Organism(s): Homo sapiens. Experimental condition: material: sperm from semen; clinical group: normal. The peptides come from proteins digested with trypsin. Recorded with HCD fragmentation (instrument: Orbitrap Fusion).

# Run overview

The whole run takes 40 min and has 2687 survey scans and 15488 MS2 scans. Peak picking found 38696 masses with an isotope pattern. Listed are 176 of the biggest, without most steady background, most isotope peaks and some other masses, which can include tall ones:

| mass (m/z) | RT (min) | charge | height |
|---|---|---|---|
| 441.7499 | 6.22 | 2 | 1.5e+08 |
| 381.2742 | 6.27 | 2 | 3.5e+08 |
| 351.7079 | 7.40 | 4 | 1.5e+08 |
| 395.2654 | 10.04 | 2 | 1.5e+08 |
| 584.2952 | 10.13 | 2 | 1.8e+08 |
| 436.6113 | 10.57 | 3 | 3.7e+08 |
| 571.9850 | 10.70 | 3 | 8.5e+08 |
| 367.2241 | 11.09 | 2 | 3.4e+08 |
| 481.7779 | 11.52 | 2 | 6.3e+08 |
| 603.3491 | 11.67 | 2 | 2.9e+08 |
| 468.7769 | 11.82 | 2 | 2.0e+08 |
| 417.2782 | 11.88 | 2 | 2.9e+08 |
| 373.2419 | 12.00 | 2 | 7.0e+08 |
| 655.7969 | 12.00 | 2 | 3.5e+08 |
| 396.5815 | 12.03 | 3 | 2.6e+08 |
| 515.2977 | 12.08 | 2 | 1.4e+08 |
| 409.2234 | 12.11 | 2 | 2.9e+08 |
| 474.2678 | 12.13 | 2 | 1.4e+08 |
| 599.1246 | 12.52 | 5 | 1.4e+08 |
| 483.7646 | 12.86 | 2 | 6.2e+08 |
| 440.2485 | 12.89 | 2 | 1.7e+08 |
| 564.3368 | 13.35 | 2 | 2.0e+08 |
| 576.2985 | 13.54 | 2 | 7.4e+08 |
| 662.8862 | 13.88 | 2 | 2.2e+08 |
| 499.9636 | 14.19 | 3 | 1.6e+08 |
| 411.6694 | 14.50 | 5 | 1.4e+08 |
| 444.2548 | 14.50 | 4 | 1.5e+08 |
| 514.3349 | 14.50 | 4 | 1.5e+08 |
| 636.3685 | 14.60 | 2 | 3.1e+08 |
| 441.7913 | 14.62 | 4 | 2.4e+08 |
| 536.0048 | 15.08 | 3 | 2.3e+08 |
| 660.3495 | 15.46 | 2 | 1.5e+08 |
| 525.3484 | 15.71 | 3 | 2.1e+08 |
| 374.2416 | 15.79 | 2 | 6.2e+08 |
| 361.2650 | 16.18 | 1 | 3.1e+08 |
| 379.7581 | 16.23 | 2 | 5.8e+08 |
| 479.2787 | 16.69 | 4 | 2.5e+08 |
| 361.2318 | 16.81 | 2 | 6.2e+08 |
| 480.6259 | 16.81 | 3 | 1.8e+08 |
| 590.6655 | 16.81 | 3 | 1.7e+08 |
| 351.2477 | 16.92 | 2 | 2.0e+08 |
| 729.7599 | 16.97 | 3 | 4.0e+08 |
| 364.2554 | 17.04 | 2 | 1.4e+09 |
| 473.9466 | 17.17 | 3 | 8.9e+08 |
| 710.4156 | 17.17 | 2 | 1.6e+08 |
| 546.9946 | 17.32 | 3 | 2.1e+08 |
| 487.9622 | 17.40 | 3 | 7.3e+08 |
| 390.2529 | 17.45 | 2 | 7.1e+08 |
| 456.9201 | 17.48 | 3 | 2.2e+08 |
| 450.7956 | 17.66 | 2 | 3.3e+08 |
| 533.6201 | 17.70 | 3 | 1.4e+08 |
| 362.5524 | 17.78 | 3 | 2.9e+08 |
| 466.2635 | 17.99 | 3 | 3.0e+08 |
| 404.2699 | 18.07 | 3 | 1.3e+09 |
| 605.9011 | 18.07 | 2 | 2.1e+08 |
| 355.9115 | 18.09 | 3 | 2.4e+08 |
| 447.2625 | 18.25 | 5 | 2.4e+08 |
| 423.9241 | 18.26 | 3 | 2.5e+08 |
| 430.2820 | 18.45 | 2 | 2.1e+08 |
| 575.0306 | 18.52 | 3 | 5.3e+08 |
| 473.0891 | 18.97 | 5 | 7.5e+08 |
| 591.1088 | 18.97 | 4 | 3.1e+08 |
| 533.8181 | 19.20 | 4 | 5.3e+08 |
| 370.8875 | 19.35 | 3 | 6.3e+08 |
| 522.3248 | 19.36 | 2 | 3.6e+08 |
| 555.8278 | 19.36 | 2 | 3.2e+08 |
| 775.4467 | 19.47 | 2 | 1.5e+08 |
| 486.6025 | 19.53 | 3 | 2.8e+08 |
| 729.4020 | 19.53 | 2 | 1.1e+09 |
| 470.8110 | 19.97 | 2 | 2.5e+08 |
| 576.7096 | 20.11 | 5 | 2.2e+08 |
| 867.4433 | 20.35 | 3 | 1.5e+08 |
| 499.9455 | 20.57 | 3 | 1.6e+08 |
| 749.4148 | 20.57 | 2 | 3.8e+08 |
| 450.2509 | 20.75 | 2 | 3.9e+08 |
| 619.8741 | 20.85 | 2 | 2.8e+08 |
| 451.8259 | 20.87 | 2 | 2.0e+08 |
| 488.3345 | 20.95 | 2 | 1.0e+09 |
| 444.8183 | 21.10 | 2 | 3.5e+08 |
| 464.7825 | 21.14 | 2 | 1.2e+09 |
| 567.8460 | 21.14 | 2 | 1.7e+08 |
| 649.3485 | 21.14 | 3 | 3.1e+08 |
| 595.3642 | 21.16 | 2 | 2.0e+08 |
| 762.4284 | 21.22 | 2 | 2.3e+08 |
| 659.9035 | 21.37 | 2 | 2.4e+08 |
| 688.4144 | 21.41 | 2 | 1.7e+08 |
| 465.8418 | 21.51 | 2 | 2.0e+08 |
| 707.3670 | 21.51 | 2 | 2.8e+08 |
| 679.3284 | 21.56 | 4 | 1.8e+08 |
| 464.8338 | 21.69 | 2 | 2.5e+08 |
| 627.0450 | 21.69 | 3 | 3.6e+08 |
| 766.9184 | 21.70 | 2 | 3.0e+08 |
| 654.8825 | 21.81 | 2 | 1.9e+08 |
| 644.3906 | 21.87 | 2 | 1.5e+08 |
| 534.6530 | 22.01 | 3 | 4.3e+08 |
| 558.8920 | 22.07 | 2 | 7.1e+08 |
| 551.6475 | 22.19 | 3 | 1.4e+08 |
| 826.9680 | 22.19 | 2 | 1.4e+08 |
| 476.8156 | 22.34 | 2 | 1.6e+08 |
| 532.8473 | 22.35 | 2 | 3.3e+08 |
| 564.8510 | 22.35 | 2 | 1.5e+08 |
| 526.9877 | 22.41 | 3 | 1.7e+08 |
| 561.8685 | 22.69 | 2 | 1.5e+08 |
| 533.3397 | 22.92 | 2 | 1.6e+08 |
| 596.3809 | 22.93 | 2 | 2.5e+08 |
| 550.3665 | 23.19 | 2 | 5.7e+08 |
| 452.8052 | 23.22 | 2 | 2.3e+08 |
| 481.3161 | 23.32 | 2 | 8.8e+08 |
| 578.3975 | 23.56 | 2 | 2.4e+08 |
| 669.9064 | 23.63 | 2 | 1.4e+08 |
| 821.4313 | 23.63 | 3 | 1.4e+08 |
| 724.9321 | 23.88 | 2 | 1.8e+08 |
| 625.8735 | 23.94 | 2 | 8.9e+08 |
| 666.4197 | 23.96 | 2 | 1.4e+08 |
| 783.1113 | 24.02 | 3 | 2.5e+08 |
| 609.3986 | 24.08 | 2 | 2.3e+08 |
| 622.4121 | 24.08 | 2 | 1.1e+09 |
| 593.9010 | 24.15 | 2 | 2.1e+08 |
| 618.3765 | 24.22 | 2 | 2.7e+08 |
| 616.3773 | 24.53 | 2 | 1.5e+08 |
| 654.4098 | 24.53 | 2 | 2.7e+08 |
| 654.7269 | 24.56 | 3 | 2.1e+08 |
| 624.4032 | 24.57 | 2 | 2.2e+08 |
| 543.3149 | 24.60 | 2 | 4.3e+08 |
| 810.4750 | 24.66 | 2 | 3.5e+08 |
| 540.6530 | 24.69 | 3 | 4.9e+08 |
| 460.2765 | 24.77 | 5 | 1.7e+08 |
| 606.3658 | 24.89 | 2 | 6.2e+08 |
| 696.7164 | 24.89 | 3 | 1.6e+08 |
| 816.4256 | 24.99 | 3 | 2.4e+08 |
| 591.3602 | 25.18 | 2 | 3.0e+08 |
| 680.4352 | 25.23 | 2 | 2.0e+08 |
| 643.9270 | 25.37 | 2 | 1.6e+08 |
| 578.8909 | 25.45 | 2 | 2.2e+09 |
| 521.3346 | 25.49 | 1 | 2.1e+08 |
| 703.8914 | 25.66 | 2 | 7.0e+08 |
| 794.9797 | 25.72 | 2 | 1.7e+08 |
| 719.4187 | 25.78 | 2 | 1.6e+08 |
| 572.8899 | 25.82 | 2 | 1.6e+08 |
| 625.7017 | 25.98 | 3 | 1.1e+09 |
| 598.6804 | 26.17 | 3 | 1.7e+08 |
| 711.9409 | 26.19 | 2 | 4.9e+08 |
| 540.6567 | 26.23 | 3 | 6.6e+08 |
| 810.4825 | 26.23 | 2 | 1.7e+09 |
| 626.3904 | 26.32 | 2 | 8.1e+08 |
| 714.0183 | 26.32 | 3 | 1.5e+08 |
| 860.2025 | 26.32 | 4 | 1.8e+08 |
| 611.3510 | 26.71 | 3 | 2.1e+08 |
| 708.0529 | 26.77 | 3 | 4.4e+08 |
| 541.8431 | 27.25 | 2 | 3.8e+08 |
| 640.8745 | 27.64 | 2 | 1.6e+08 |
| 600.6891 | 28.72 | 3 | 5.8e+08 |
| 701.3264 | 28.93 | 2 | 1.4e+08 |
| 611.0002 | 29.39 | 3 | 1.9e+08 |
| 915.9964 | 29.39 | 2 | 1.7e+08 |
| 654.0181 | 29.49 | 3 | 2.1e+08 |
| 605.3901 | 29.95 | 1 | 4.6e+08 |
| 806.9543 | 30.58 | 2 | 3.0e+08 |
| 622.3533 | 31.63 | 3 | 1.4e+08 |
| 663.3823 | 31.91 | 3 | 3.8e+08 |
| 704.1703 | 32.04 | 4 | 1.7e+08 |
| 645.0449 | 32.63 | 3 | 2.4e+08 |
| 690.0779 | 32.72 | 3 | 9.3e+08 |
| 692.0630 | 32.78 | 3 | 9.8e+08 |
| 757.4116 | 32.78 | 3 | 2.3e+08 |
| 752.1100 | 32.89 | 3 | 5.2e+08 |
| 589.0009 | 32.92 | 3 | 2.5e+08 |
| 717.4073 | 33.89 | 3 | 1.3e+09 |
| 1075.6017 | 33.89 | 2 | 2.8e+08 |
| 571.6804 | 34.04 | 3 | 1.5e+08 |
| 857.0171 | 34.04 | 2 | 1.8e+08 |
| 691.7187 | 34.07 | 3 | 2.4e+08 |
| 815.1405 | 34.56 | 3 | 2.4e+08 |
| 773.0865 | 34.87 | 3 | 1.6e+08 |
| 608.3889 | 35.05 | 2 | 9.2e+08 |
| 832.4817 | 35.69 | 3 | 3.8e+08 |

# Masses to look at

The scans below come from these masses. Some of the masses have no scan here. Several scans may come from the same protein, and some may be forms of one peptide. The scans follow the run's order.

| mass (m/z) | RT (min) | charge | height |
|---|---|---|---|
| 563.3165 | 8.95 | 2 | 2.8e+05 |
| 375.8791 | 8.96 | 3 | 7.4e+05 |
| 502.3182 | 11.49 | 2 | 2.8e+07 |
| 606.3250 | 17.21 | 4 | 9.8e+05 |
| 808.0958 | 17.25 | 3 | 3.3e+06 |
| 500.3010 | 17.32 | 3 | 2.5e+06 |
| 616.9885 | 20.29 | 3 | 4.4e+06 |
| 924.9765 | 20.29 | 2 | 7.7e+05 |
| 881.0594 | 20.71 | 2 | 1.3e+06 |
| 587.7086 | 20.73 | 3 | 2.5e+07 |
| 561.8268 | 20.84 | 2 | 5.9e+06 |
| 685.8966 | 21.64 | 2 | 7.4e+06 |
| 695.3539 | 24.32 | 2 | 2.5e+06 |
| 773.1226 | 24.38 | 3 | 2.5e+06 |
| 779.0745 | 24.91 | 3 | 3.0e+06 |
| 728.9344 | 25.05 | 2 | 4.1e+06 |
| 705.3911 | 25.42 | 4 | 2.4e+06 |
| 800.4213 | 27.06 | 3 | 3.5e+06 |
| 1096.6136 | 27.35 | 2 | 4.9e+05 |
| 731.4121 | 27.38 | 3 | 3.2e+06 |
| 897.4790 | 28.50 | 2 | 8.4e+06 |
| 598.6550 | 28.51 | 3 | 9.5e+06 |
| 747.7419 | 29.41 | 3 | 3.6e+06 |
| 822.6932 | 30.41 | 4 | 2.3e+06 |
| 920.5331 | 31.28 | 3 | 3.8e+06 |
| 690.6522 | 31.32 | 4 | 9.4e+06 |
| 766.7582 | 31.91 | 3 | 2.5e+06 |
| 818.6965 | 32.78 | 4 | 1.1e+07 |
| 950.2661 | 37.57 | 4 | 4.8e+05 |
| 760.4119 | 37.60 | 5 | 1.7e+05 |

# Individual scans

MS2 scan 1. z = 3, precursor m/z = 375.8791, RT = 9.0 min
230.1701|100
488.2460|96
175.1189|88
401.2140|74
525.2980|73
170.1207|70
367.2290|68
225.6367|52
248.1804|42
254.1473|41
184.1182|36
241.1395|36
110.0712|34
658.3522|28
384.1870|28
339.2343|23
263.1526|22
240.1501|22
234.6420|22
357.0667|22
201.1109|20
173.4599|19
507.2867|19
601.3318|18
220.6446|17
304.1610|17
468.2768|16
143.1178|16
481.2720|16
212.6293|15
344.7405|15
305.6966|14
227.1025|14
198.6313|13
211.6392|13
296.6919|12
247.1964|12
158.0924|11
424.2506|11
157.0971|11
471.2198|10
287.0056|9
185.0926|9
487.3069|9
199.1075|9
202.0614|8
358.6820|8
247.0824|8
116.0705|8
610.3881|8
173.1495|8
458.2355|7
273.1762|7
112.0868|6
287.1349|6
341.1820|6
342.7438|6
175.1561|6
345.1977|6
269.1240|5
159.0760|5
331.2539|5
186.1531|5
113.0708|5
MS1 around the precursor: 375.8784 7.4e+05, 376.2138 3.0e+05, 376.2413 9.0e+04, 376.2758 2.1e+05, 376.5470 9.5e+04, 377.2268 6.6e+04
Peptide call: (tmt)-HTGISPER (secure, 99%)
Identified fragments: {"imm. H": 110.0712, "imm. R-NH3": 112.0868, "internal SP-CO": 157.0971, "y1-NH3": 158.0924, "internal TG": 159.0760, "y1": 175.1189, "b1²⁺": 184.1182, "internal SP": 185.0926, "internal PE-CO": 199.1075, "y3²⁺": 201.1109, "b2-H2O²⁺": 225.6367, "internal PE": 227.1025, "cleaved tag": 230.1701, "b2²⁺": 234.6420, "b3-H2O²⁺": 254.1473, "b3²⁺": 263.1526, "y2-NH3": 287.1349, "y2": 304.1610, "a1": 339.2343, "b1": 367.2290, "y3-NH3": 384.1870, "y3": 401.2140, "b2": 468.2768, "y4-NH3": 471.2198, "y4": 488.2460, "b3-H2O": 507.2867, "b3": 525.2980, "y5": 601.3318, "y6": 658.3522}

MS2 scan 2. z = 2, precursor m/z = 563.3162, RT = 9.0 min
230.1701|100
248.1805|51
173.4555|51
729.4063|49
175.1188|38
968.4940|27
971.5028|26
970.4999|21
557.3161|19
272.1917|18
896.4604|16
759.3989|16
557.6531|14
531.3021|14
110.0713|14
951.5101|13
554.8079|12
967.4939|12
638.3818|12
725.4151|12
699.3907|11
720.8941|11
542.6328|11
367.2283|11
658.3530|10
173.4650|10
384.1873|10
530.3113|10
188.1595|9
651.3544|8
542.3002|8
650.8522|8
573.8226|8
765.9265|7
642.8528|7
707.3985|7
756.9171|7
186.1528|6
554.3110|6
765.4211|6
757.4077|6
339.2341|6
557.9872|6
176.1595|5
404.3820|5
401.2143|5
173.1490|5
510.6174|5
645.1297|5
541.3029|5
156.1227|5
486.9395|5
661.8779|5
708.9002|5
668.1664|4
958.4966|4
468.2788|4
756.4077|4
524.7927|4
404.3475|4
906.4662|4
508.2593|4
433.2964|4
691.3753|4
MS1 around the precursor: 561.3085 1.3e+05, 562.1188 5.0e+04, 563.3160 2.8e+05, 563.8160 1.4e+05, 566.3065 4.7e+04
The same neutral mass as scan 1, at another charge and at about the same time. Recurring here: that scan's b1, b2, y1, y3 and y6.
Peptide call: (tmt)-HTGISPER (probable, 95%)
Identified fragments: {"imm. H": 110.0713, "y1": 175.1188, "cleaved tag": 230.1701, "a1": 339.2341, "b1": 367.2283, "y3-NH3": 384.1873, "y3": 401.2143, "b2": 468.2788, "prec-H2O²⁺": 554.3110, "b4": 638.3818, "y6": 658.3530, "b5-H2O": 707.3985, "b5": 725.4151, "y7": 759.3989, "b7": 951.5101}

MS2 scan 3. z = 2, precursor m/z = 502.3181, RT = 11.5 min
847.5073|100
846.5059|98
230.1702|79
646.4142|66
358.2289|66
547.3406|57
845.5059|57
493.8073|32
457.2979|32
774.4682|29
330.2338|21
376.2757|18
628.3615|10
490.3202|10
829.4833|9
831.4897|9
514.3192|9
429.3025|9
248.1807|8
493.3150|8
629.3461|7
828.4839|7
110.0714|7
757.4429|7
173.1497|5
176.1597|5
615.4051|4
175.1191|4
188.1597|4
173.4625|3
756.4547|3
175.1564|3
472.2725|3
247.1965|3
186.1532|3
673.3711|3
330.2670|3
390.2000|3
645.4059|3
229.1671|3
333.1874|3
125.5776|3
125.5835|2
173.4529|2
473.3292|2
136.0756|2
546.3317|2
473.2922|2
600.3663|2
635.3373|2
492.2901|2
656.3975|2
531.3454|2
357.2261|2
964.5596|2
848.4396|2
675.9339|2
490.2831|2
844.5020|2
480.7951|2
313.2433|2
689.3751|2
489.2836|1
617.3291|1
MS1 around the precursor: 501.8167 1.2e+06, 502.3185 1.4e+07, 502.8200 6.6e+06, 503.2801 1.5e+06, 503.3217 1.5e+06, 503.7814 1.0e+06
Peptide call: unknown

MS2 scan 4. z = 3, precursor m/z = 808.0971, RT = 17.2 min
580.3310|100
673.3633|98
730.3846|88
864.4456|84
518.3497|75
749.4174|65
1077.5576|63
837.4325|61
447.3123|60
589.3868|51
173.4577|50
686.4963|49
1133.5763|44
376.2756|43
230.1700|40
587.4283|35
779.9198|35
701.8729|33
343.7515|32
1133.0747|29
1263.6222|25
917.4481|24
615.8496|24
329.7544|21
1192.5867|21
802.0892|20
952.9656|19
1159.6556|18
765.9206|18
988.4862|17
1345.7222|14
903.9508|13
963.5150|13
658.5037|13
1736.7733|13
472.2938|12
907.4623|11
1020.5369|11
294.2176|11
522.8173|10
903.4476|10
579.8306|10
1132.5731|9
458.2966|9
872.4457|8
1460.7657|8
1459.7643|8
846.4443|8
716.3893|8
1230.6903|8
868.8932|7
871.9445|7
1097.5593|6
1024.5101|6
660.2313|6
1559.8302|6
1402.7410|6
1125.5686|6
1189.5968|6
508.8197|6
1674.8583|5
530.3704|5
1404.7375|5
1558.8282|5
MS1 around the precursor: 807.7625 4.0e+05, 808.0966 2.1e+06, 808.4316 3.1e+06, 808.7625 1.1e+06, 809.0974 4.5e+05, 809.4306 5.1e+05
Peptide call: (tmt)-K(tmt)VPC(cam)TDAN(deam)GGVDC(cam)AAAK(tmt) (secure, 99%)
Identified fragments: {"cleaved tag": 230.1700, "b1²⁺": 294.2176, "b2²⁺": 343.7515, "y1": 376.2756, "y2": 447.3123, "b4²⁺": 472.2938, "y3": 518.3497, "b5²⁺": 522.8173, "b6²⁺": 580.3310, "b1": 587.4283, "y4": 589.3868, "b7²⁺": 615.8496, "a2": 658.5037, "internal PC(cam)TDAN(deam)": 660.2313, "b8²⁺": 673.3633, "b2": 686.4963, "b9²⁺": 701.8729, "b10²⁺": 730.3846, "y5": 749.4174, "b11²⁺": 779.9198, "prec-H2O³⁺": 802.0892, "b12²⁺": 837.4325, "y6": 864.4456, "y15²⁺": 868.8932, "b13²⁺": 917.4481, "b14²⁺": 952.9656, "y7": 963.5150, "b15²⁺": 988.4862, "y8": 1020.5369, "y9": 1077.5576, "b6": 1159.6556, "y10": 1192.5867, "b7": 1230.6903, "y11": 1263.6222, "b8": 1345.7222, "b9": 1402.7410, "b10": 1459.7643, "b10 isotope": 1460.7657, "b11": 1558.8282, "b11 isotope": 1559.8302, "y15": 1736.7733}

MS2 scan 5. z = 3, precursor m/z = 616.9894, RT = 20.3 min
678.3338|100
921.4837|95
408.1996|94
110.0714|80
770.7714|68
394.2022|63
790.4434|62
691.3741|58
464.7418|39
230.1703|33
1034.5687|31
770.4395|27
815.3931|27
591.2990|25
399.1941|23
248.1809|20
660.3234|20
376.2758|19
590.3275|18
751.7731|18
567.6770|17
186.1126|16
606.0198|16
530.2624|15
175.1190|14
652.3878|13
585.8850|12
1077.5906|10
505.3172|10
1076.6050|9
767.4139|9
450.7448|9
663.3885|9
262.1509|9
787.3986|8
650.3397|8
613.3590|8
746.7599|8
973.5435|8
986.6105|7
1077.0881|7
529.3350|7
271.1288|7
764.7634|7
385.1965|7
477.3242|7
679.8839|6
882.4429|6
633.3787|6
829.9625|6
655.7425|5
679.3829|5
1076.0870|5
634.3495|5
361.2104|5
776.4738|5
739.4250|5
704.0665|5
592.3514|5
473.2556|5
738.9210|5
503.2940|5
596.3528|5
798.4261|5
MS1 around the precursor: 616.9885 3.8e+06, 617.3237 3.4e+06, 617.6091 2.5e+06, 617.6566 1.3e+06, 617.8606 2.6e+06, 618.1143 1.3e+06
Peptide call: (tmt)-MTESHLMVTSQSLR (secure, 99%)
Identified fragments: {"imm. H": 110.0714, "y1": 175.1190, "cleaved tag": 230.1703, "b1": 361.2104, "b5-H2O²⁺": 399.1941, "b5²⁺": 408.1996, "b6²⁺": 464.7418, "y4": 503.2940, "b7²⁺": 530.2624, "y5": 590.3275, "b3": 591.2990, "a4": 650.3397, "b4-H2O": 660.3234, "b4": 678.3338, "y6": 691.3741, "a5": 787.3986, "y7": 790.4434, "b5": 815.3931, "y8": 921.4837, "y9": 1034.5687}

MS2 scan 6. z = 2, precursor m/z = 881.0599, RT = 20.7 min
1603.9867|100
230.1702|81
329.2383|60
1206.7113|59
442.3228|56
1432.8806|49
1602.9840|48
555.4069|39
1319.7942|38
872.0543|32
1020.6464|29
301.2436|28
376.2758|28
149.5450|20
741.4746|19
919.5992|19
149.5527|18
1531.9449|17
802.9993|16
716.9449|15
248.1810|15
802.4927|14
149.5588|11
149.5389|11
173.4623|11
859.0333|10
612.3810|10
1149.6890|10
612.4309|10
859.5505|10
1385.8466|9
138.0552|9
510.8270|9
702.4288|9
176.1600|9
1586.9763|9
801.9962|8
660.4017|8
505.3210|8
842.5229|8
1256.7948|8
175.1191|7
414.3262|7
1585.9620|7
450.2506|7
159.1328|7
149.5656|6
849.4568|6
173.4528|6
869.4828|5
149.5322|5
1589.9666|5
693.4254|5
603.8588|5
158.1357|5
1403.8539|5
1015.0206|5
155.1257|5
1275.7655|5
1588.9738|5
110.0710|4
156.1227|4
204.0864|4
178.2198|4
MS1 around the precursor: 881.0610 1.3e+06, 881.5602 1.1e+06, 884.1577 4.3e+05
Peptide call: (tmt)-VLLGETGK(tmt)EK(tmt) (secure, 99%)
Identified fragments: {"cleaved tag": 230.1702, "a1": 301.2436, "b1": 329.2383, "y1": 376.2758, "a2": 414.3262, "b2": 442.3228, "y2": 505.3210, "y5²⁺": 510.8270, "b3": 555.4069, "y7²⁺": 603.8588, "b4": 612.4309, "y8²⁺": 660.4017, "b9²⁺": 693.4254, "y9²⁺": 716.9449, "b5": 741.4746, "b6": 842.5229, "prec-H2O²⁺": 872.0543, "y4": 919.5992, "y5": 1020.6464, "y6": 1149.6890, "y7": 1206.7113, "b8": 1256.7948, "y8": 1319.7942, "b9": 1385.8466, "y9": 1432.8806}

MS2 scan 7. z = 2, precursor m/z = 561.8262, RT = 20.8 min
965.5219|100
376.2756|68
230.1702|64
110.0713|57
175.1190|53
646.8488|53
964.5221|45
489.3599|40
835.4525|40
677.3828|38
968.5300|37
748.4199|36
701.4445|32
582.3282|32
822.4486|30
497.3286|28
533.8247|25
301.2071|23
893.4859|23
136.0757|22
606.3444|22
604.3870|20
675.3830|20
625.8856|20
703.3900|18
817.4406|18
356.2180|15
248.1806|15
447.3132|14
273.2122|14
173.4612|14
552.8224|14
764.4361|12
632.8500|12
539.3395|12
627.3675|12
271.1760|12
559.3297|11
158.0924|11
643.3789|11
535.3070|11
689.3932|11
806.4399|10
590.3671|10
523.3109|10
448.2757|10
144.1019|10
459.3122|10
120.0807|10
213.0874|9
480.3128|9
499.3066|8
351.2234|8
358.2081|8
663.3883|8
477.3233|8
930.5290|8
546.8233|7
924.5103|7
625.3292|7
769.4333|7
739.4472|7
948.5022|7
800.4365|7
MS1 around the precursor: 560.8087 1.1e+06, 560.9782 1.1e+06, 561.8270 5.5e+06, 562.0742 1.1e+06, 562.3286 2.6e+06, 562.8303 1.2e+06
Peptide call: (tmt)-AFSAAASLR (secure, 99%)
Identified fragments: {"imm. F": 120.0807, "y1-NH3": 158.0924, "y1": 175.1190, "cleaved tag": 230.1702, "y2-NH3": 271.1760, "a1": 273.2122, "b1": 301.2071, "y3-NH3": 358.2081, "b2": 448.2757, "b3": 535.3070, "prec-H2O²⁺": 552.8224, "b4": 606.3444, "y7": 675.3830, "b5": 677.3828, "b6": 748.4199, "b7-H2O": 817.4406, "y8": 822.4486, "b7": 835.4525, "b8-H2O": 930.5290}

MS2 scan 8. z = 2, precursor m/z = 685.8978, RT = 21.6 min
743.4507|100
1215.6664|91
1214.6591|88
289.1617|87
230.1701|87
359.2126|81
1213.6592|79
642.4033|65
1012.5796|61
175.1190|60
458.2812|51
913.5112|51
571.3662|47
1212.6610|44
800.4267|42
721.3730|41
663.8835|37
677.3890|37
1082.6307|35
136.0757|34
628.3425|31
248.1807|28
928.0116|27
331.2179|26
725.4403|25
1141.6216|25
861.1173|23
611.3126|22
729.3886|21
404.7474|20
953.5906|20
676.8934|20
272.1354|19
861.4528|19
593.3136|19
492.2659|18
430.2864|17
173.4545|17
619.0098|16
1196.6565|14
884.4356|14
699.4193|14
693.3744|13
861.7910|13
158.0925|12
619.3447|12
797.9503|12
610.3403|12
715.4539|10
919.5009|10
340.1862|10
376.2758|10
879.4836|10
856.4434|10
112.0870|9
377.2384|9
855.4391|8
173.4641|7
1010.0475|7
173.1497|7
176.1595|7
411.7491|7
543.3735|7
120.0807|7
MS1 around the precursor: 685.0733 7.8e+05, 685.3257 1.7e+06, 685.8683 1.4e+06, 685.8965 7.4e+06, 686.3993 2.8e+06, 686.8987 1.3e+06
Peptide call: (tmt)-EVLATPLENR (secure, 99%)
Identified fragments: {"imm. R-NH3": 112.0870, "y1-NH3": 158.0925, "y1": 175.1190, "cleaved tag": 230.1701, "y2-NH3": 272.1354, "y2": 289.1617, "a1": 331.2179, "internal PLE": 340.1862, "b1": 359.2126, "a2": 430.2864, "b2": 458.2812, "a3": 543.3735, "b3": 571.3662, "y5-NH3": 611.3126, "y5": 628.3425, "b4": 642.4033, "prec-H2O²⁺": 676.8934, "prec-NH3²⁺": 677.3890, "a5": 715.4539, "b5-H2O": 725.4403, "y6": 729.3886, "b5": 743.4507, "y7": 800.4267, "y8": 913.5112, "b7": 953.5906, "y9": 1012.5796, "b8": 1082.6307}

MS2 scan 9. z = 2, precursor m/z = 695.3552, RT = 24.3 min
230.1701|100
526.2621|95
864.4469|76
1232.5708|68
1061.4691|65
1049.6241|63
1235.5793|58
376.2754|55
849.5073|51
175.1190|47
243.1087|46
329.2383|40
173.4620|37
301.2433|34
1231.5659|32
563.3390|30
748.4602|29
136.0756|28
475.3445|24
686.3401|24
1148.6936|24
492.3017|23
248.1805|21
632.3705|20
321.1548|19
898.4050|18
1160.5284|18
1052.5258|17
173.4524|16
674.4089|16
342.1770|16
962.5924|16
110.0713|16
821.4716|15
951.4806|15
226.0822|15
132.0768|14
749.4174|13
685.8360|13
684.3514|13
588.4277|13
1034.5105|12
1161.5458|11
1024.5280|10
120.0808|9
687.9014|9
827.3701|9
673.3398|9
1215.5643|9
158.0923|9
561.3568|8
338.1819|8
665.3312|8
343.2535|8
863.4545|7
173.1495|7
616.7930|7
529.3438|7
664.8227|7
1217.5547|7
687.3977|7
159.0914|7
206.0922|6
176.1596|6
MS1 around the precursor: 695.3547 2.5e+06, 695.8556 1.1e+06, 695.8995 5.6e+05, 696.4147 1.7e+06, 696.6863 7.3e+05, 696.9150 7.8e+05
Peptide call: (tmt)-VYAWDSTYR (secure, 99%)
Identified fragments: {"imm. Y": 136.0756, "y1-NH3": 158.0923, "imm. W": 159.0914, "y1": 175.1190, "cleaved tag": 230.1701, "a1": 301.2433, "y2-NH3": 321.1548, "b1": 329.2383, "y2": 338.1819, "b2": 492.3017, "y4": 526.2621, "b3": 563.3390, "b4": 749.4174, "y6": 827.3701, "b5": 864.4469, "y7": 898.4050, "b6": 951.4806, "a7": 1024.5280, "b7-H2O": 1034.5105, "b7": 1052.5258, "y8": 1061.4691}

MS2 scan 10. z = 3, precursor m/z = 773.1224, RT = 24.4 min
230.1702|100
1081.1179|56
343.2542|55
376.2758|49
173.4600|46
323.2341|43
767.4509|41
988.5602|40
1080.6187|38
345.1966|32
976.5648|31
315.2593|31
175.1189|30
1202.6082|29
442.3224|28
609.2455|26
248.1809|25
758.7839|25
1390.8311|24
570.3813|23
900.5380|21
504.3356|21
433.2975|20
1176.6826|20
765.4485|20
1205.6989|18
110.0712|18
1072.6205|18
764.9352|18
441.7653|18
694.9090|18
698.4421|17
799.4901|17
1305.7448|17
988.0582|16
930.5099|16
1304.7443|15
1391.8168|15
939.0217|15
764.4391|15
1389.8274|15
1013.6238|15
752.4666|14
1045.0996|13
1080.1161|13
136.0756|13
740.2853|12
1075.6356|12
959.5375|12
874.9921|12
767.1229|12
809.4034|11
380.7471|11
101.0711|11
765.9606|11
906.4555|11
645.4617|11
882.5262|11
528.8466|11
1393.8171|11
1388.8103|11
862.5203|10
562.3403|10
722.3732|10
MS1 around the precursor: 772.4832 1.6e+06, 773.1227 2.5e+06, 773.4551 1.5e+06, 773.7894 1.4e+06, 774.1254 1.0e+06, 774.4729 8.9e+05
Peptide call: (tmt)-IVQQTTLQTVSEDK(tmt)LR (secure, 99%)
Identified fragments: {"imm. Q": 101.0711, "y1": 175.1189, "cleaved tag": 230.1702, "a1": 315.2593, "y3²⁺": 323.2341, "b1": 343.2542, "y4²⁺": 380.7471, "b2": 442.3224, "b3": 570.3813, "y3": 645.4617, "b4": 698.4421, "prec-H2O³⁺": 767.1229, "prec-NH3³⁺": 767.4509, "b5": 799.4901, "b6-H2O": 882.5262, "b6": 900.5380, "y6-NH3": 959.5375, "y6": 976.5648, "y15²⁺": 988.0582, "b7": 1013.6238, "y7": 1075.6356, "y8": 1176.6826, "y9": 1304.7443, "y9 isotope": 1305.7448}

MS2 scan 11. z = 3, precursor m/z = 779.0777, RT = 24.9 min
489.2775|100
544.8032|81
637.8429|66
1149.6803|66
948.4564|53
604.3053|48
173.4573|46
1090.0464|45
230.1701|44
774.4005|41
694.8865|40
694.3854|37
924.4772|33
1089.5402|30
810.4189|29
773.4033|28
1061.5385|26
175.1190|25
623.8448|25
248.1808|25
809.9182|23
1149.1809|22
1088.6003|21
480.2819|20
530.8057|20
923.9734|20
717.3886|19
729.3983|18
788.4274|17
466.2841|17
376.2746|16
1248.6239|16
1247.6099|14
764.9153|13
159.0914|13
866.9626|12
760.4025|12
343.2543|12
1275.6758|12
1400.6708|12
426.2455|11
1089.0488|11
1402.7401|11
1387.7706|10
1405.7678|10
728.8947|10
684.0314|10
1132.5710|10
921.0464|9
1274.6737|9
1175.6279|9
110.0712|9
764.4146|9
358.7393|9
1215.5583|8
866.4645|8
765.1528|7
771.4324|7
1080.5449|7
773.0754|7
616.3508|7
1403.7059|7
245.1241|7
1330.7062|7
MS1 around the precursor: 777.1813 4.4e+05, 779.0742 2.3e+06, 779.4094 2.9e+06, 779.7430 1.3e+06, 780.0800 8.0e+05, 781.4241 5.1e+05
Peptide call: (tmt)-K(tmt)ENEEWIC(cam)AIN(deam)NISR (secure, 99%)
Identified fragments: {"imm. W": 159.0914, "y1": 175.1190, "cleaved tag": 230.1701, "y2-NH3": 245.1241, "b2²⁺": 358.7393, "b4²⁺": 480.2819, "y4": 489.2775, "b5²⁺": 544.8032, "y5": 604.3053, "b6²⁺": 637.8429, "b7²⁺": 694.3854, "b7²⁺ isotope": 694.8865, "y6": 717.3886, "prec-H2O³⁺": 773.0754, "prec-NH3³⁺": 773.4033, "b8²⁺": 774.4005, "y7": 788.4274, "b9²⁺": 809.9182, "b9²⁺ isotope": 810.4189, "b10²⁺": 866.4645, "b10²⁺ isotope": 866.9626, "b11²⁺": 923.9734, "b11²⁺ isotope": 924.4772, "y8": 948.4564, "y9": 1061.5385, "b5": 1088.6003, "y10": 1247.6099, "y10 isotope": 1248.6239, "b6": 1274.6737, "b6 isotope": 1275.6758, "b7": 1387.7706}

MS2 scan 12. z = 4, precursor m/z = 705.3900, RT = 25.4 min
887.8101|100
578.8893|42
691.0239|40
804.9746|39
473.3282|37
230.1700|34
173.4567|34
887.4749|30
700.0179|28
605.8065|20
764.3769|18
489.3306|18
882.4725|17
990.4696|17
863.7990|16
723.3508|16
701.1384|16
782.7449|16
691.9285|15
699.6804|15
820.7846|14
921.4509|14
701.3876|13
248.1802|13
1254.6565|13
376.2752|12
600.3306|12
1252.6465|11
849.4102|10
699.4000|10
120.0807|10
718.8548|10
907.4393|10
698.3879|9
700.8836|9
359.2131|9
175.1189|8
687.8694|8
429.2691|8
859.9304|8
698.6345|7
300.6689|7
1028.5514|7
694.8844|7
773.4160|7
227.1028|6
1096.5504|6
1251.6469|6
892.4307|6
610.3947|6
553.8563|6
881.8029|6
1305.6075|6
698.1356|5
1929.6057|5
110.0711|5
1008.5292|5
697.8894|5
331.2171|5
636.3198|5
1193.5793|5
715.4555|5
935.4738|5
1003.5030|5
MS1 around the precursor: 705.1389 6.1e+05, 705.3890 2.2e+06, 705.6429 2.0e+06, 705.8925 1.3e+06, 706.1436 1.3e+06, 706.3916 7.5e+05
Peptide call: (tmt)-EYNSPSFRPEYIEFK(tmt)PK(tmt) (secure, 99%)
Identified fragments: {"imm. F": 120.0807, "cleaved tag": 230.1700, "a1": 331.2171, "b1": 359.2131, "y1": 376.2752, "y2": 473.3282, "y4²⁺": 489.3306, "y5²⁺": 553.8563, "b8²⁺": 605.8065, "y6²⁺": 610.3947, "b3": 636.3198, "y7²⁺": 691.9285, "y13³⁺": 699.4000, "prec-H2O⁴⁺": 700.8836, "prec-NH3⁴⁺": 701.1384, "prec-NH3⁴⁺ isotope": 701.3876, "b10²⁺": 718.8548, "b4": 723.3508, "b15³⁺": 782.7449, "y9²⁺": 804.9746, "y16³⁺": 820.7846, "b6": 907.4393, "b13²⁺": 921.4509, "b8-NH3": 1193.5793}

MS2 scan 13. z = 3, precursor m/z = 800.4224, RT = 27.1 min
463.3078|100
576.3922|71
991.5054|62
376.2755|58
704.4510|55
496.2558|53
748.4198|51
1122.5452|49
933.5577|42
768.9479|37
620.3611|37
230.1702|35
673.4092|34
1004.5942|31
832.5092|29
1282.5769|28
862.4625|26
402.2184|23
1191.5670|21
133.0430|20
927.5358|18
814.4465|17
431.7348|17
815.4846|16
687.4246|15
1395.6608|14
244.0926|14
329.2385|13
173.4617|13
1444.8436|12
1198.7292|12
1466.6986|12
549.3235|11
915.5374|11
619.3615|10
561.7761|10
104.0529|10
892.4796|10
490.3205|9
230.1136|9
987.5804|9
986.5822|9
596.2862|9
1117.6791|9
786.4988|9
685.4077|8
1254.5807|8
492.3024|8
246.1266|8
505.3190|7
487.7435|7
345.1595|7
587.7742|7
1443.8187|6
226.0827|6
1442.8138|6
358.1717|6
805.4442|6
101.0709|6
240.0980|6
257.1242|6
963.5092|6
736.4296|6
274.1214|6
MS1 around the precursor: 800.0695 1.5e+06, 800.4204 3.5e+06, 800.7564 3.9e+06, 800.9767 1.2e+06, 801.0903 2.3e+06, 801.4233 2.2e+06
Peptide call: (tmt)-VYGAQNEMC(cam)LATQQLSK(tmt) (secure, 99%)
Identified fragments: {"imm. Q": 101.0709, "imm. M": 104.0529, "imm. C(cam)": 133.0430, "internal NE-H2O": 226.0827, "internal TQ": 230.1136, "cleaved tag": 230.1702, "internal NE": 244.0926, "internal C(cam)L-CO": 246.1266, "internal QQ": 257.1242, "internal C(cam)L": 274.1214, "b1": 329.2385, "internal C(cam)LA": 345.1595, "internal TQQ": 358.1717, "y1": 376.2755, "y2": 463.3078, "b2": 492.3024, "b3": 549.3235, "y3": 576.3922, "b4": 620.3611, "y4-NH3": 687.4246, "y4": 704.4510, "b5": 748.4198, "y5-NH3": 815.4846, "y5": 832.5092, "b6": 862.4625, "y6": 933.5577, "a7": 963.5092, "y7-H2O": 986.5822, "y7-H2O isotope": 987.5804, "b7": 991.5054, "y7": 1004.5942, "y8": 1117.6791, "b8": 1122.5452, "a9": 1254.5807, "b9": 1282.5769, "b10": 1395.6608, "b11": 1466.6986}

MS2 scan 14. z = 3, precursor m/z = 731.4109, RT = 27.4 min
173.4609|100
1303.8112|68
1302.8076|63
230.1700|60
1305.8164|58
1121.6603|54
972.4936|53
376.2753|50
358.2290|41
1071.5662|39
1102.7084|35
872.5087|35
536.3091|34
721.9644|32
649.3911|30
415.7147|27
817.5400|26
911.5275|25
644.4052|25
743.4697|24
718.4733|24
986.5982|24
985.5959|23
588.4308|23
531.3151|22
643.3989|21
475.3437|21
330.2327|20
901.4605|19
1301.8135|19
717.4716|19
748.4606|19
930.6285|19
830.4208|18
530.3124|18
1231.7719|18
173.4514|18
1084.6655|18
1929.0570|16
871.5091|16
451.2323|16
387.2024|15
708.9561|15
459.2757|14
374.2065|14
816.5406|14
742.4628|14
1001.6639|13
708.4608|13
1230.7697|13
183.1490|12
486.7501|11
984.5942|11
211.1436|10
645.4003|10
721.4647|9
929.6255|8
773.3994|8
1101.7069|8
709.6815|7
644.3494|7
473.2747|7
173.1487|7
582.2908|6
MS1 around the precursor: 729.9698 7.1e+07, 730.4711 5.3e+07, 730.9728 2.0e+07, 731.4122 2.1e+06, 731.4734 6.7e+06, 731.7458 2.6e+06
Peptide call: (tmt)-QGTQEGAAVPIYVIC(cam)K(tmt) (secure, 98%)
Identified fragments: {"cleaved tag": 230.1700, "a1": 330.2327, "b1": 358.2290, "internal PIY": 374.2065, "y1": 376.2753, "internal VPIY": 473.2747, "y2": 536.3091, "b4": 644.3494, "y3": 649.3911, "y4": 748.4606, "b5": 773.3994, "b6": 830.4208, "b7": 901.4605, "y5": 911.5275, "b8": 972.4936, "b9": 1071.5662, "y7": 1121.6603}

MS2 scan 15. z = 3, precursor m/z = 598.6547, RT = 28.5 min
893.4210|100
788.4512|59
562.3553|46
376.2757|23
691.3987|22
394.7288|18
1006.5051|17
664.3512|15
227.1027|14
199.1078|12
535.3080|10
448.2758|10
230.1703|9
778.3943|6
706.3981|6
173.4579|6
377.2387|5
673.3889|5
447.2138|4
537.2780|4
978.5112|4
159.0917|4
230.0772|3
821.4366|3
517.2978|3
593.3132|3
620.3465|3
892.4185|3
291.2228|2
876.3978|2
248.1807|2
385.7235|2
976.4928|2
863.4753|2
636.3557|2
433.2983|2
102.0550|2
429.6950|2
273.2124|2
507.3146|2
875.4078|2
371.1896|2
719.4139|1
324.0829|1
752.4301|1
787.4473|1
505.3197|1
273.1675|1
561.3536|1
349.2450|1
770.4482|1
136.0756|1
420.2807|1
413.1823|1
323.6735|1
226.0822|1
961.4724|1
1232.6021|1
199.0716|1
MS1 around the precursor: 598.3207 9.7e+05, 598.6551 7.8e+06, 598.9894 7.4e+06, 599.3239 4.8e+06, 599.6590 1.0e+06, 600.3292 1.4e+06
Peptide call: (tmt)-FASENDLPEWK(tmt) (secure, 99%)
Identified fragments: {"imm. E": 102.0550, "imm. W": 159.0917, "internal PE-CO": 199.1078, "internal PE": 227.1027, "internal ND": 230.0772, "cleaved tag": 230.1703, "y2-NH3²⁺": 273.1675, "a1": 349.2450, "y1": 376.2757, "b1": 377.2387, "y4-H2O²⁺": 385.7235, "y4²⁺": 394.7288, "internal PEW": 413.1823, "a2": 420.2807, "b2": 448.2758, "a3": 507.3146, "b3-H2O": 517.2978, "b3": 535.3080, "y2": 562.3553, "a4": 636.3557, "b4": 664.3512, "y3-H2O": 673.3889, "y3": 691.3987, "b5": 778.3943, "y4": 788.4512, "b6-H2O": 875.4078, "b6-NH3": 876.3978, "b6": 893.4210, "a7": 978.5112, "b7": 1006.5051, "b9": 1232.6021}

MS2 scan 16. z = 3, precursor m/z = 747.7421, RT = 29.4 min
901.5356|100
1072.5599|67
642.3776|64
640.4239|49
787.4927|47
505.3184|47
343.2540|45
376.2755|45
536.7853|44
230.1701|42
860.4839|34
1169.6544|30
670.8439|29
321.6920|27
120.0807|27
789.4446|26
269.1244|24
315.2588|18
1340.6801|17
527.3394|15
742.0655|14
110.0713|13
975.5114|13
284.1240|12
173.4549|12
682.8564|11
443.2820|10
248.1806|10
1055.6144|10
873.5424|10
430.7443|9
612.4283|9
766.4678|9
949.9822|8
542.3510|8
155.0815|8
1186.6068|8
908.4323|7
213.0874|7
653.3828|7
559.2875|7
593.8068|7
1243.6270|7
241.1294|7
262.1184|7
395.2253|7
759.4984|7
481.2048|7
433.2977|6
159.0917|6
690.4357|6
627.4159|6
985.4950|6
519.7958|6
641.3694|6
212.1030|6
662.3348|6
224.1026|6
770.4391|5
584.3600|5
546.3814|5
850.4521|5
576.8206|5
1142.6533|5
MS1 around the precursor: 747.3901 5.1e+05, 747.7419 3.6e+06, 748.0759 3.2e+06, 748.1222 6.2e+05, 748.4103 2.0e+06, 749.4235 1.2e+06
Peptide call: (tmt)-LPSLFNPGNPDAFHEK(tmt) (secure, 99%)
Identified fragments: {"imm. H": 110.0713, "imm. F": 120.0807, "internal PG": 155.0815, "internal NP": 212.1030, "internal PD": 213.0874, "cleaved tag": 230.1701, "internal FN": 262.1184, "internal NPG": 269.1244, "internal PDA": 284.1240, "a1": 315.2588, "y3²⁺": 321.6920, "b1": 343.2540, "y1": 376.2755, "y4²⁺": 395.2253, "y5²⁺": 430.7443, "internal PGNPD": 481.2048, "y2": 505.3184, "b3": 527.3394, "y7²⁺": 536.7853, "internal PSLFN": 559.2875, "y8²⁺": 593.8068, "a4": 612.4283, "b4": 640.4239, "y3": 642.3776, "y10-NH3²⁺": 662.3348, "y10²⁺": 670.8439, "prec-NH3³⁺": 742.0655, "a5": 759.4984, "b5": 787.4927, "y4": 789.4446, "y5": 860.4839, "a6": 873.5424, "b6": 901.5356, "y15²⁺": 949.9822, "y6": 975.5114, "b8": 1055.6144, "y7": 1072.5599, "b9": 1169.6544, "y8": 1186.6068, "y9": 1243.6270, "y10": 1340.6801}

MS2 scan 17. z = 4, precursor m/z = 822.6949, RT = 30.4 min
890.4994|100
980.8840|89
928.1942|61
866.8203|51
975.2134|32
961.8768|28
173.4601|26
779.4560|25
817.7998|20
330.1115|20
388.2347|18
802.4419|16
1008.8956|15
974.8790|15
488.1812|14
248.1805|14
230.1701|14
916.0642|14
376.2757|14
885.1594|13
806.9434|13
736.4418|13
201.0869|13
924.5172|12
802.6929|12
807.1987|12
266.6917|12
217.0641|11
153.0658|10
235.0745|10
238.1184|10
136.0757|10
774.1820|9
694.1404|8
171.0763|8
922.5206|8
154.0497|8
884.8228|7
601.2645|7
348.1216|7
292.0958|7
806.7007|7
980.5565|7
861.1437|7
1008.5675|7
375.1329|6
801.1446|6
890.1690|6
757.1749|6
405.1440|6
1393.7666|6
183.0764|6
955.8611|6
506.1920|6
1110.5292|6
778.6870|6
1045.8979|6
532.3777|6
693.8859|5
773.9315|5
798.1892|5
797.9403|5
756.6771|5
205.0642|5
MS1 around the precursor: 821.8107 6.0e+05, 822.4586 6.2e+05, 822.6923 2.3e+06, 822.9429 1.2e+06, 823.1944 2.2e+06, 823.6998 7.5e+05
Peptide call: (ac)-ASM(ox)GTLAFDEYGRPFLIIK(tmt)DQDRK(tmt) (secure, 99%)
Identified fragments: {"imm. Y": 136.0757, "b2-H2O": 183.0764, "b2": 201.0869, "internal M(ox)G": 205.0642, "internal SM(ox)-H2O": 217.0641, "cleaved tag": 230.1701, "internal SM(ox)": 235.0745, "y2²⁺": 266.6917, "internal SM(ox)G": 292.0958, "b3-H2O": 330.1115, "b3": 348.1216, "y1": 376.2757, "y4²⁺": 388.2347, "b4": 405.1440, "b5-H2O": 488.1812, "b5": 506.1920, "y2": 532.3777, "b6-H2O": 601.2645, "y14³⁺": 736.4418, "y15³⁺": 779.4560, "y16³⁺": 817.7998, "y17³⁺": 866.8203, "y11²⁺": 916.0642, "y19³⁺": 928.1942, "y20³⁺": 961.8768, "y21³⁺": 980.8840}

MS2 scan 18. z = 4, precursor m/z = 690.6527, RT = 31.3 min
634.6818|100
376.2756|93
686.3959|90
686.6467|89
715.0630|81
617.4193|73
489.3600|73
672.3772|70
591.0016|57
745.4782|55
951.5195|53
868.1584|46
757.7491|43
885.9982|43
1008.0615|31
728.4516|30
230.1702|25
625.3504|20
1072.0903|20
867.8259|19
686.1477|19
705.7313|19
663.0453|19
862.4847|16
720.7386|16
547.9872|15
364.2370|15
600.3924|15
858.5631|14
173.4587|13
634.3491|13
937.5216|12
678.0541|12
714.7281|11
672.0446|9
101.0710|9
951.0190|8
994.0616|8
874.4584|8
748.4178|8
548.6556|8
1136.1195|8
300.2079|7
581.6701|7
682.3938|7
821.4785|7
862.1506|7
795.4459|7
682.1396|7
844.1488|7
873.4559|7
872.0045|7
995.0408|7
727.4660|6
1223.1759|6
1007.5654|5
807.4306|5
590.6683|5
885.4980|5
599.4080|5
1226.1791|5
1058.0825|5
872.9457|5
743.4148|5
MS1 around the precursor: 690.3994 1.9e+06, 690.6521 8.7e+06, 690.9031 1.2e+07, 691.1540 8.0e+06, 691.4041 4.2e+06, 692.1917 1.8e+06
Peptide call: (tmt)-YEK(tmt)EK(tmt)FEEMIQQIK(tmt) (secure, 99%)
Identified fragments: {"imm. Q": 101.0710, "cleaved tag": 230.1702, "y1": 376.2756, "y2": 489.3600, "b7³⁺": 547.9872, "b8³⁺": 591.0016, "y3-H2O": 599.4080, "y3-NH3": 600.3924, "y3": 617.4193, "b9³⁺": 634.6818, "b10³⁺": 672.3772, "prec-H2O⁴⁺": 686.1477, "prec-NH3⁴⁺": 686.3959, "prec-NH3⁴⁺ isotope": 686.6467, "b11³⁺": 715.0630, "y4-H2O": 727.4660, "y4-NH3": 728.4516, "y4": 745.4782, "b12³⁺": 757.7491, "b13³⁺": 795.4459, "b7²⁺": 821.4785, "y5": 858.5631, "b8²⁺": 885.9982, "b9²⁺": 951.5195, "b10²⁺": 1008.0615, "b11²⁺": 1072.0903, "b12²⁺": 1136.1195}

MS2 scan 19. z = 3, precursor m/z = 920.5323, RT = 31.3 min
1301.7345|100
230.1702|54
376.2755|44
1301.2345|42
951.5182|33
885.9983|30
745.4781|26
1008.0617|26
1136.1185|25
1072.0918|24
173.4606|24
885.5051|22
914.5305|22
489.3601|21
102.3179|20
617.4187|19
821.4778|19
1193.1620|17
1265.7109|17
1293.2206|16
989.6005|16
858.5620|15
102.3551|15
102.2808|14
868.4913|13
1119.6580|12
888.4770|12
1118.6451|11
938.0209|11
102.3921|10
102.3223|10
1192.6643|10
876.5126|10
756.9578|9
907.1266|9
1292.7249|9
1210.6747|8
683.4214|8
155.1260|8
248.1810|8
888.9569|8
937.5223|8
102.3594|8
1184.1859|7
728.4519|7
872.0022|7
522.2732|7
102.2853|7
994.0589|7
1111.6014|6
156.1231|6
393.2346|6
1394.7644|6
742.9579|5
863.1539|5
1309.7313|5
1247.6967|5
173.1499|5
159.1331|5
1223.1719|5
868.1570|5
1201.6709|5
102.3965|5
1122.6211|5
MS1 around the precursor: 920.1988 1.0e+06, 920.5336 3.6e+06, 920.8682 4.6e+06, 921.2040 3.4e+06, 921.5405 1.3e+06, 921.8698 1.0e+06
Same neutral mass as scan 18, in a different charge state and at about the same time. Recurring here: that scan's b10²⁺, b11²⁺, b12²⁺, y1, y2, y3, y4 and y5.
Peptide call: (tmt)-YEK(tmt)EK(tmt)FEEMIQQIK(tmt) (secure, 99%)
Identified fragments: {"cleaved tag": 230.1702, "y1": 376.2755, "b1": 393.2346, "y2": 489.3601, "b2": 522.2732, "y3": 617.4187, "b5²⁺": 683.4214, "y4-NH3": 728.4519, "y4": 745.4781, "b6²⁺": 756.9578, "b7²⁺": 821.4778, "y5": 858.5620, "y10²⁺": 876.5126, "b8²⁺": 885.9983, "prec-H2O³⁺": 914.5305, "b9²⁺": 951.5182, "y6": 989.6005, "b10²⁺": 1008.0617, "b11²⁺": 1072.0918, "y7": 1118.6451, "y12²⁺": 1119.6580, "b12²⁺": 1136.1185, "y13²⁺": 1184.1859, "b13²⁺": 1192.6643, "b13²⁺ isotope": 1193.1620, "y8": 1247.6967, "y9": 1394.7644}

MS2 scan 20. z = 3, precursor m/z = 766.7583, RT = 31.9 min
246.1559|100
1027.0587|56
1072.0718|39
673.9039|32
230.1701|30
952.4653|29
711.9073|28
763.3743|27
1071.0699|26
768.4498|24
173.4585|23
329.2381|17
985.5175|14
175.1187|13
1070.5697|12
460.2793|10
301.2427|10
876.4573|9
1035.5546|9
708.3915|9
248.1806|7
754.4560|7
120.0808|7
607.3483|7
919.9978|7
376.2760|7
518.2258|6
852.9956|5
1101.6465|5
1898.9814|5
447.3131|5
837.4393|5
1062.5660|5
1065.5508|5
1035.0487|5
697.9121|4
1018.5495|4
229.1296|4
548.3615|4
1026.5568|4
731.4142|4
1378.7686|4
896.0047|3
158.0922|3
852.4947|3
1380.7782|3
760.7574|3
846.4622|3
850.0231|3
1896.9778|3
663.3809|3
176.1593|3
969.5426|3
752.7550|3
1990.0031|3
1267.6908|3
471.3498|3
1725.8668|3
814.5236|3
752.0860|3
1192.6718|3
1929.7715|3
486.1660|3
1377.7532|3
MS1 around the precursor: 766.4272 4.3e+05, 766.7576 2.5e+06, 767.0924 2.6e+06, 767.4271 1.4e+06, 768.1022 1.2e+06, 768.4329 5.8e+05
Peptide call: (tmt)-VMFTEDLK(tmt)LPASFDAR (secure, 99%)
Identified fragments: {"imm. F": 120.0808, "y1-NH3": 158.0922, "y1": 175.1187, "y2-NH3": 229.1296, "cleaved tag": 230.1701, "y2": 246.1559, "a1": 301.2427, "b1": 329.2381, "b2": 460.2793, "internal LK(tmt)": 471.3498, "internal PASFD": 518.2258, "b3": 607.3483, "y10²⁺": 673.9039, "b4": 708.3915, "b8²⁺": 711.9073, "y11²⁺": 731.4142, "prec-H2O³⁺": 760.7574, "y7": 763.3743, "b9²⁺": 768.4498, "b5": 837.4393, "y13²⁺": 846.4622, "b11²⁺": 852.4947, "b11²⁺ isotope": 852.9956, "y8": 876.4573, "b12²⁺": 896.0047, "y14²⁺": 919.9978, "b6": 952.4653, "b13²⁺": 969.5426, "y15²⁺": 985.5175, "b14-NH3²⁺": 1018.5495, "b14²⁺": 1027.0587, "b7": 1065.5508}

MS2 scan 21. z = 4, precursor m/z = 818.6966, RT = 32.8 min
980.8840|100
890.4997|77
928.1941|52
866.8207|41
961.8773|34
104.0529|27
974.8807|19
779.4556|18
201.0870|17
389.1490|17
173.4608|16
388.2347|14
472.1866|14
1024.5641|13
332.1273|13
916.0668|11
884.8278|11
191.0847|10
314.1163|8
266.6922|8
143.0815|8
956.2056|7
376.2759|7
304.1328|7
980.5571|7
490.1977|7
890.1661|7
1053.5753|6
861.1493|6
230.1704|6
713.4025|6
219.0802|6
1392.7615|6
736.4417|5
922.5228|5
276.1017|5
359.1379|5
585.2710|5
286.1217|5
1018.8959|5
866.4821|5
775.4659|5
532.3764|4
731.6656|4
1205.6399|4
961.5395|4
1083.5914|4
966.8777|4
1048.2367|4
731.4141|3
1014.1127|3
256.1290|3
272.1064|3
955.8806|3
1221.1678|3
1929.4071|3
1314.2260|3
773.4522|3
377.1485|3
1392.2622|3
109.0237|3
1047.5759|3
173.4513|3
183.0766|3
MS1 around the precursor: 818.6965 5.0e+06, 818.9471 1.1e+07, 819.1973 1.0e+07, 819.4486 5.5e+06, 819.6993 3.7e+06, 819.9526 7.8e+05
Against scan 17, this peptide measures about 15.99 Da lighter. Shared peaks include that scan's y4²⁺, y11²⁺, y14³⁺, y15³⁺, y17³⁺, y19³⁺, y20³⁺ and y21³⁺. Moved by the same mass: that scan's b3 to 332.1273, b4 to 389.1490, b5 to 490.1977.
Peptide call: (ac)-ASMGTLAFDEYGRPFLIIK(tmt)DQDRK(tmt) (secure, 99%)
Identified fragments: {"imm. M": 104.0529, "b2-H2O": 183.0766, "internal SM-CO": 191.0847, "b2": 201.0870, "internal SM": 219.0802, "cleaved tag": 230.1704, "y2²⁺": 266.6922, "internal SMG": 276.1017, "a3": 304.1328, "b3-H2O": 314.1163, "b3": 332.1273, "y1": 376.2759, "internal SMGT": 377.1485, "y4²⁺": 388.2347, "b4": 389.1490, "b5-H2O": 472.1866, "b5": 490.1977, "y2": 532.3764, "b6-H2O": 585.2710, "y14³⁺": 736.4417, "y4": 775.4659, "y15³⁺": 779.4556, "y17³⁺": 866.8207, "y11²⁺": 916.0668, "y19³⁺": 928.1941, "y20³⁺": 961.8773, "y21³⁺": 980.8840, "y13-NH3²⁺": 1014.1127, "y22³⁺": 1024.5641, "y23³⁺": 1053.5753}

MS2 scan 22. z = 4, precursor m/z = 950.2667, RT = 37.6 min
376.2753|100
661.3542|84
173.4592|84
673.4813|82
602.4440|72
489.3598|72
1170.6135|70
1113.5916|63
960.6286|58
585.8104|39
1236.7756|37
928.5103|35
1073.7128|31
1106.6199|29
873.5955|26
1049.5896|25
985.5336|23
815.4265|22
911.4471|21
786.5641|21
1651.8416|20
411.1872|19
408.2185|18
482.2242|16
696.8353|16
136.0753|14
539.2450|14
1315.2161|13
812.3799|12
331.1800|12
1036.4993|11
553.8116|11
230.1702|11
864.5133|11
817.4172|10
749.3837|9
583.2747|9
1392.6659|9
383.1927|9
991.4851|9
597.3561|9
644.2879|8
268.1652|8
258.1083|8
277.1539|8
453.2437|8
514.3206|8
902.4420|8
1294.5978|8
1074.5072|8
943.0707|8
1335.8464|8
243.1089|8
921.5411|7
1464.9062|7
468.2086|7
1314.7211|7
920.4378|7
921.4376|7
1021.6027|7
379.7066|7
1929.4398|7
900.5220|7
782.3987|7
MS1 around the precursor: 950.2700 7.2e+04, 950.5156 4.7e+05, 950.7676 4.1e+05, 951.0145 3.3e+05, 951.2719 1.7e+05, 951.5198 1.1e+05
Peptide call: (tmt)-LGGGM(ox)PGLGQGPPTDAPAVDTAEQVYISSLALLK(tmt) (secure, 99%)
Identified fragments: {"imm. Y": 136.0753, "cleaved tag": 230.1702, "internal GQG": 243.1089, "internal EQ": 258.1083, "internal PGL": 268.1652, "internal YI": 277.1539, "y1": 376.2753, "internal PAVD": 383.1927, "internal PPTD": 411.1872, "internal PGLGQ": 453.2437, "internal PPTDA": 482.2242, "y2": 489.3598, "b4": 514.3206, "b5-CH4SO": 597.3561, "y3": 602.4440, "b5": 661.3542, "y4": 673.4813, "y5": 786.5641, "b7": 815.4265, "b8-CH4SO": 864.5133, "y6": 873.5955, "a8": 900.5220, "b9-CH4SO": 921.5411, "b8": 928.5103, "y7": 960.6286, "b9": 985.5336, "b10-CH4SO": 1049.5896, "y8": 1073.7128, "b11-CH4SO": 1106.6199, "b10": 1113.5916, "b11": 1170.6135, "y9": 1236.7756, "y23²⁺": 1314.7211, "y23²⁺ isotope": 1315.2161, "y10": 1335.8464, "b16": 1651.8416}

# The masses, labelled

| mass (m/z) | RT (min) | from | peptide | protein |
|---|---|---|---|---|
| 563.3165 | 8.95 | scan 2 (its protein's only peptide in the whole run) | (tmt)-HTGISPER | USP11 (rests on one peptide) |
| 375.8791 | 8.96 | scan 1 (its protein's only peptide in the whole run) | (tmt)-HTGISPER | USP11 (rests on one peptide) |
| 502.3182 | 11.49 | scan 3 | no label | - |
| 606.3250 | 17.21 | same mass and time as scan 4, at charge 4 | (tmt)-K(tmt)VPC(cam)TDAN(deam)GGVDC(cam)AAAK(tmt) | C2orf74 |
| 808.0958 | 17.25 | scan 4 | (tmt)-K(tmt)VPC(cam)TDAN(deam)GGVDC(cam)AAAK(tmt) | C2orf74 |
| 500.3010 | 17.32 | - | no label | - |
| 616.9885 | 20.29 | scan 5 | (tmt)-MTESHLMVTSQSLR | APPL2 |
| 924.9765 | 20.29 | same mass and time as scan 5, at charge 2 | (tmt)-MTESHLMVTSQSLR | APPL2 |
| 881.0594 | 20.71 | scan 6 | (tmt)-VLLGETGK(tmt)EK(tmt) | RPS11 |
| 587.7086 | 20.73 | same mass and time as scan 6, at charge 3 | (tmt)-VLLGETGK(tmt)EK(tmt) | RPS11 |
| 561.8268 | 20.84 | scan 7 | (tmt)-AFSAAASLR | MOCS3 |
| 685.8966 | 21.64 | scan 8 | (tmt)-EVLATPLENR | C2orf74 |
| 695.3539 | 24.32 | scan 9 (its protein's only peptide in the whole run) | (tmt)-VYAWDSTYR | CDH1 (rests on one peptide) |
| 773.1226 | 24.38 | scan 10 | (tmt)-IVQQTTLQTVSEDK(tmt)LR | C2CD6 |
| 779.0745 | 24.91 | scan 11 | (tmt)-K(tmt)ENEEWIC(cam)AIN(deam)NISR | APPL2 |
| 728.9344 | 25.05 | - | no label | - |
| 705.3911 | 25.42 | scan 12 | (tmt)-EYNSPSFRPEYIEFK(tmt)PK(tmt) | C2CD6 |
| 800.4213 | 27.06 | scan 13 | (tmt)-VYGAQNEMC(cam)LATQQLSK(tmt) | APPL2 |
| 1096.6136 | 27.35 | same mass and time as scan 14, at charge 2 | (tmt)-QGTQEGAAVPIYVIC(cam)K(tmt) | MOCS3 |
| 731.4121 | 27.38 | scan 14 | (tmt)-QGTQEGAAVPIYVIC(cam)K(tmt) | MOCS3 |
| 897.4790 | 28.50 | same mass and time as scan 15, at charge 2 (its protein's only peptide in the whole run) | (tmt)-FASENDLPEWK(tmt) | RANBP1 (rests on one peptide) |
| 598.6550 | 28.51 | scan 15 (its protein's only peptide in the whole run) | (tmt)-FASENDLPEWK(tmt) | RANBP1 (rests on one peptide) |
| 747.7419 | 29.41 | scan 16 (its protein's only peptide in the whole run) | (tmt)-LPSLFNPGNPDAFHEK(tmt) | COG2 (rests on one peptide) |
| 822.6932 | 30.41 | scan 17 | (ac)-ASM(ox)GTLAFDEYGRPFLIIK(tmt)DQDRK(tmt) | CCT5 |
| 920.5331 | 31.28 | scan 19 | (tmt)-YEK(tmt)EK(tmt)FEEMIQQIK(tmt) | CCT5 |
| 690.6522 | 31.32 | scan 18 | (tmt)-YEK(tmt)EK(tmt)FEEMIQQIK(tmt) | CCT5 |
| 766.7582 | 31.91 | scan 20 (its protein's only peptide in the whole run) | (tmt)-VMFTEDLK(tmt)LPASFDAR | CTSB (rests on one peptide) |
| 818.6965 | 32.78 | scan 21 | (ac)-ASMGTLAFDEYGRPFLIIK(tmt)DQDRK(tmt) | CCT5 |
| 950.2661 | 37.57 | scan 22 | (tmt)-LGGGM(ox)PGLGQGPPTDAPAVDTAEQVYISSLALLK(tmt) | PSMD14 |
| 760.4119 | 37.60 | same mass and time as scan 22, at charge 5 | (tmt)-LGGGM(ox)PGLGQGPPTDAPAVDTAEQVYISSLALLK(tmt) | PSMD14 |

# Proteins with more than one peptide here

- Scans 4 and 8: 2 peptides of Uncharacterized protein C2orf74 (C2orf74, A8MZ97). These scans cover residues 43-59 and 94-103 of its 187 residues.
- Scans 5, 11 and 13: 3 peptides of DCC-interacting protein 13-beta (APPL2, Q8NEU8). These scans cover residues 47-63, 361-375 and 532-545 of its 664 residues.
- Scans 7 and 14: 2 peptides of Adenylyltransferase and sulfurtransferase MOCS3 (MOCS3, O95396). These scans cover residues 138-146 and 398-413 of its 460 residues.
- Scans 10 and 12: 2 peptides of Cation channel sperm-associated targeting subunit tau (C2CD6, Q53TS8). These scans cover residues 509-525 and 1390-1405 of its 1820 residues.
- Scans 17, 18, 19 and 21: 2 peptides of T-complex protein 1 subunit epsilon (CCT5, P48643). These scans cover residues 2-25 and 280-293 of its 541 residues.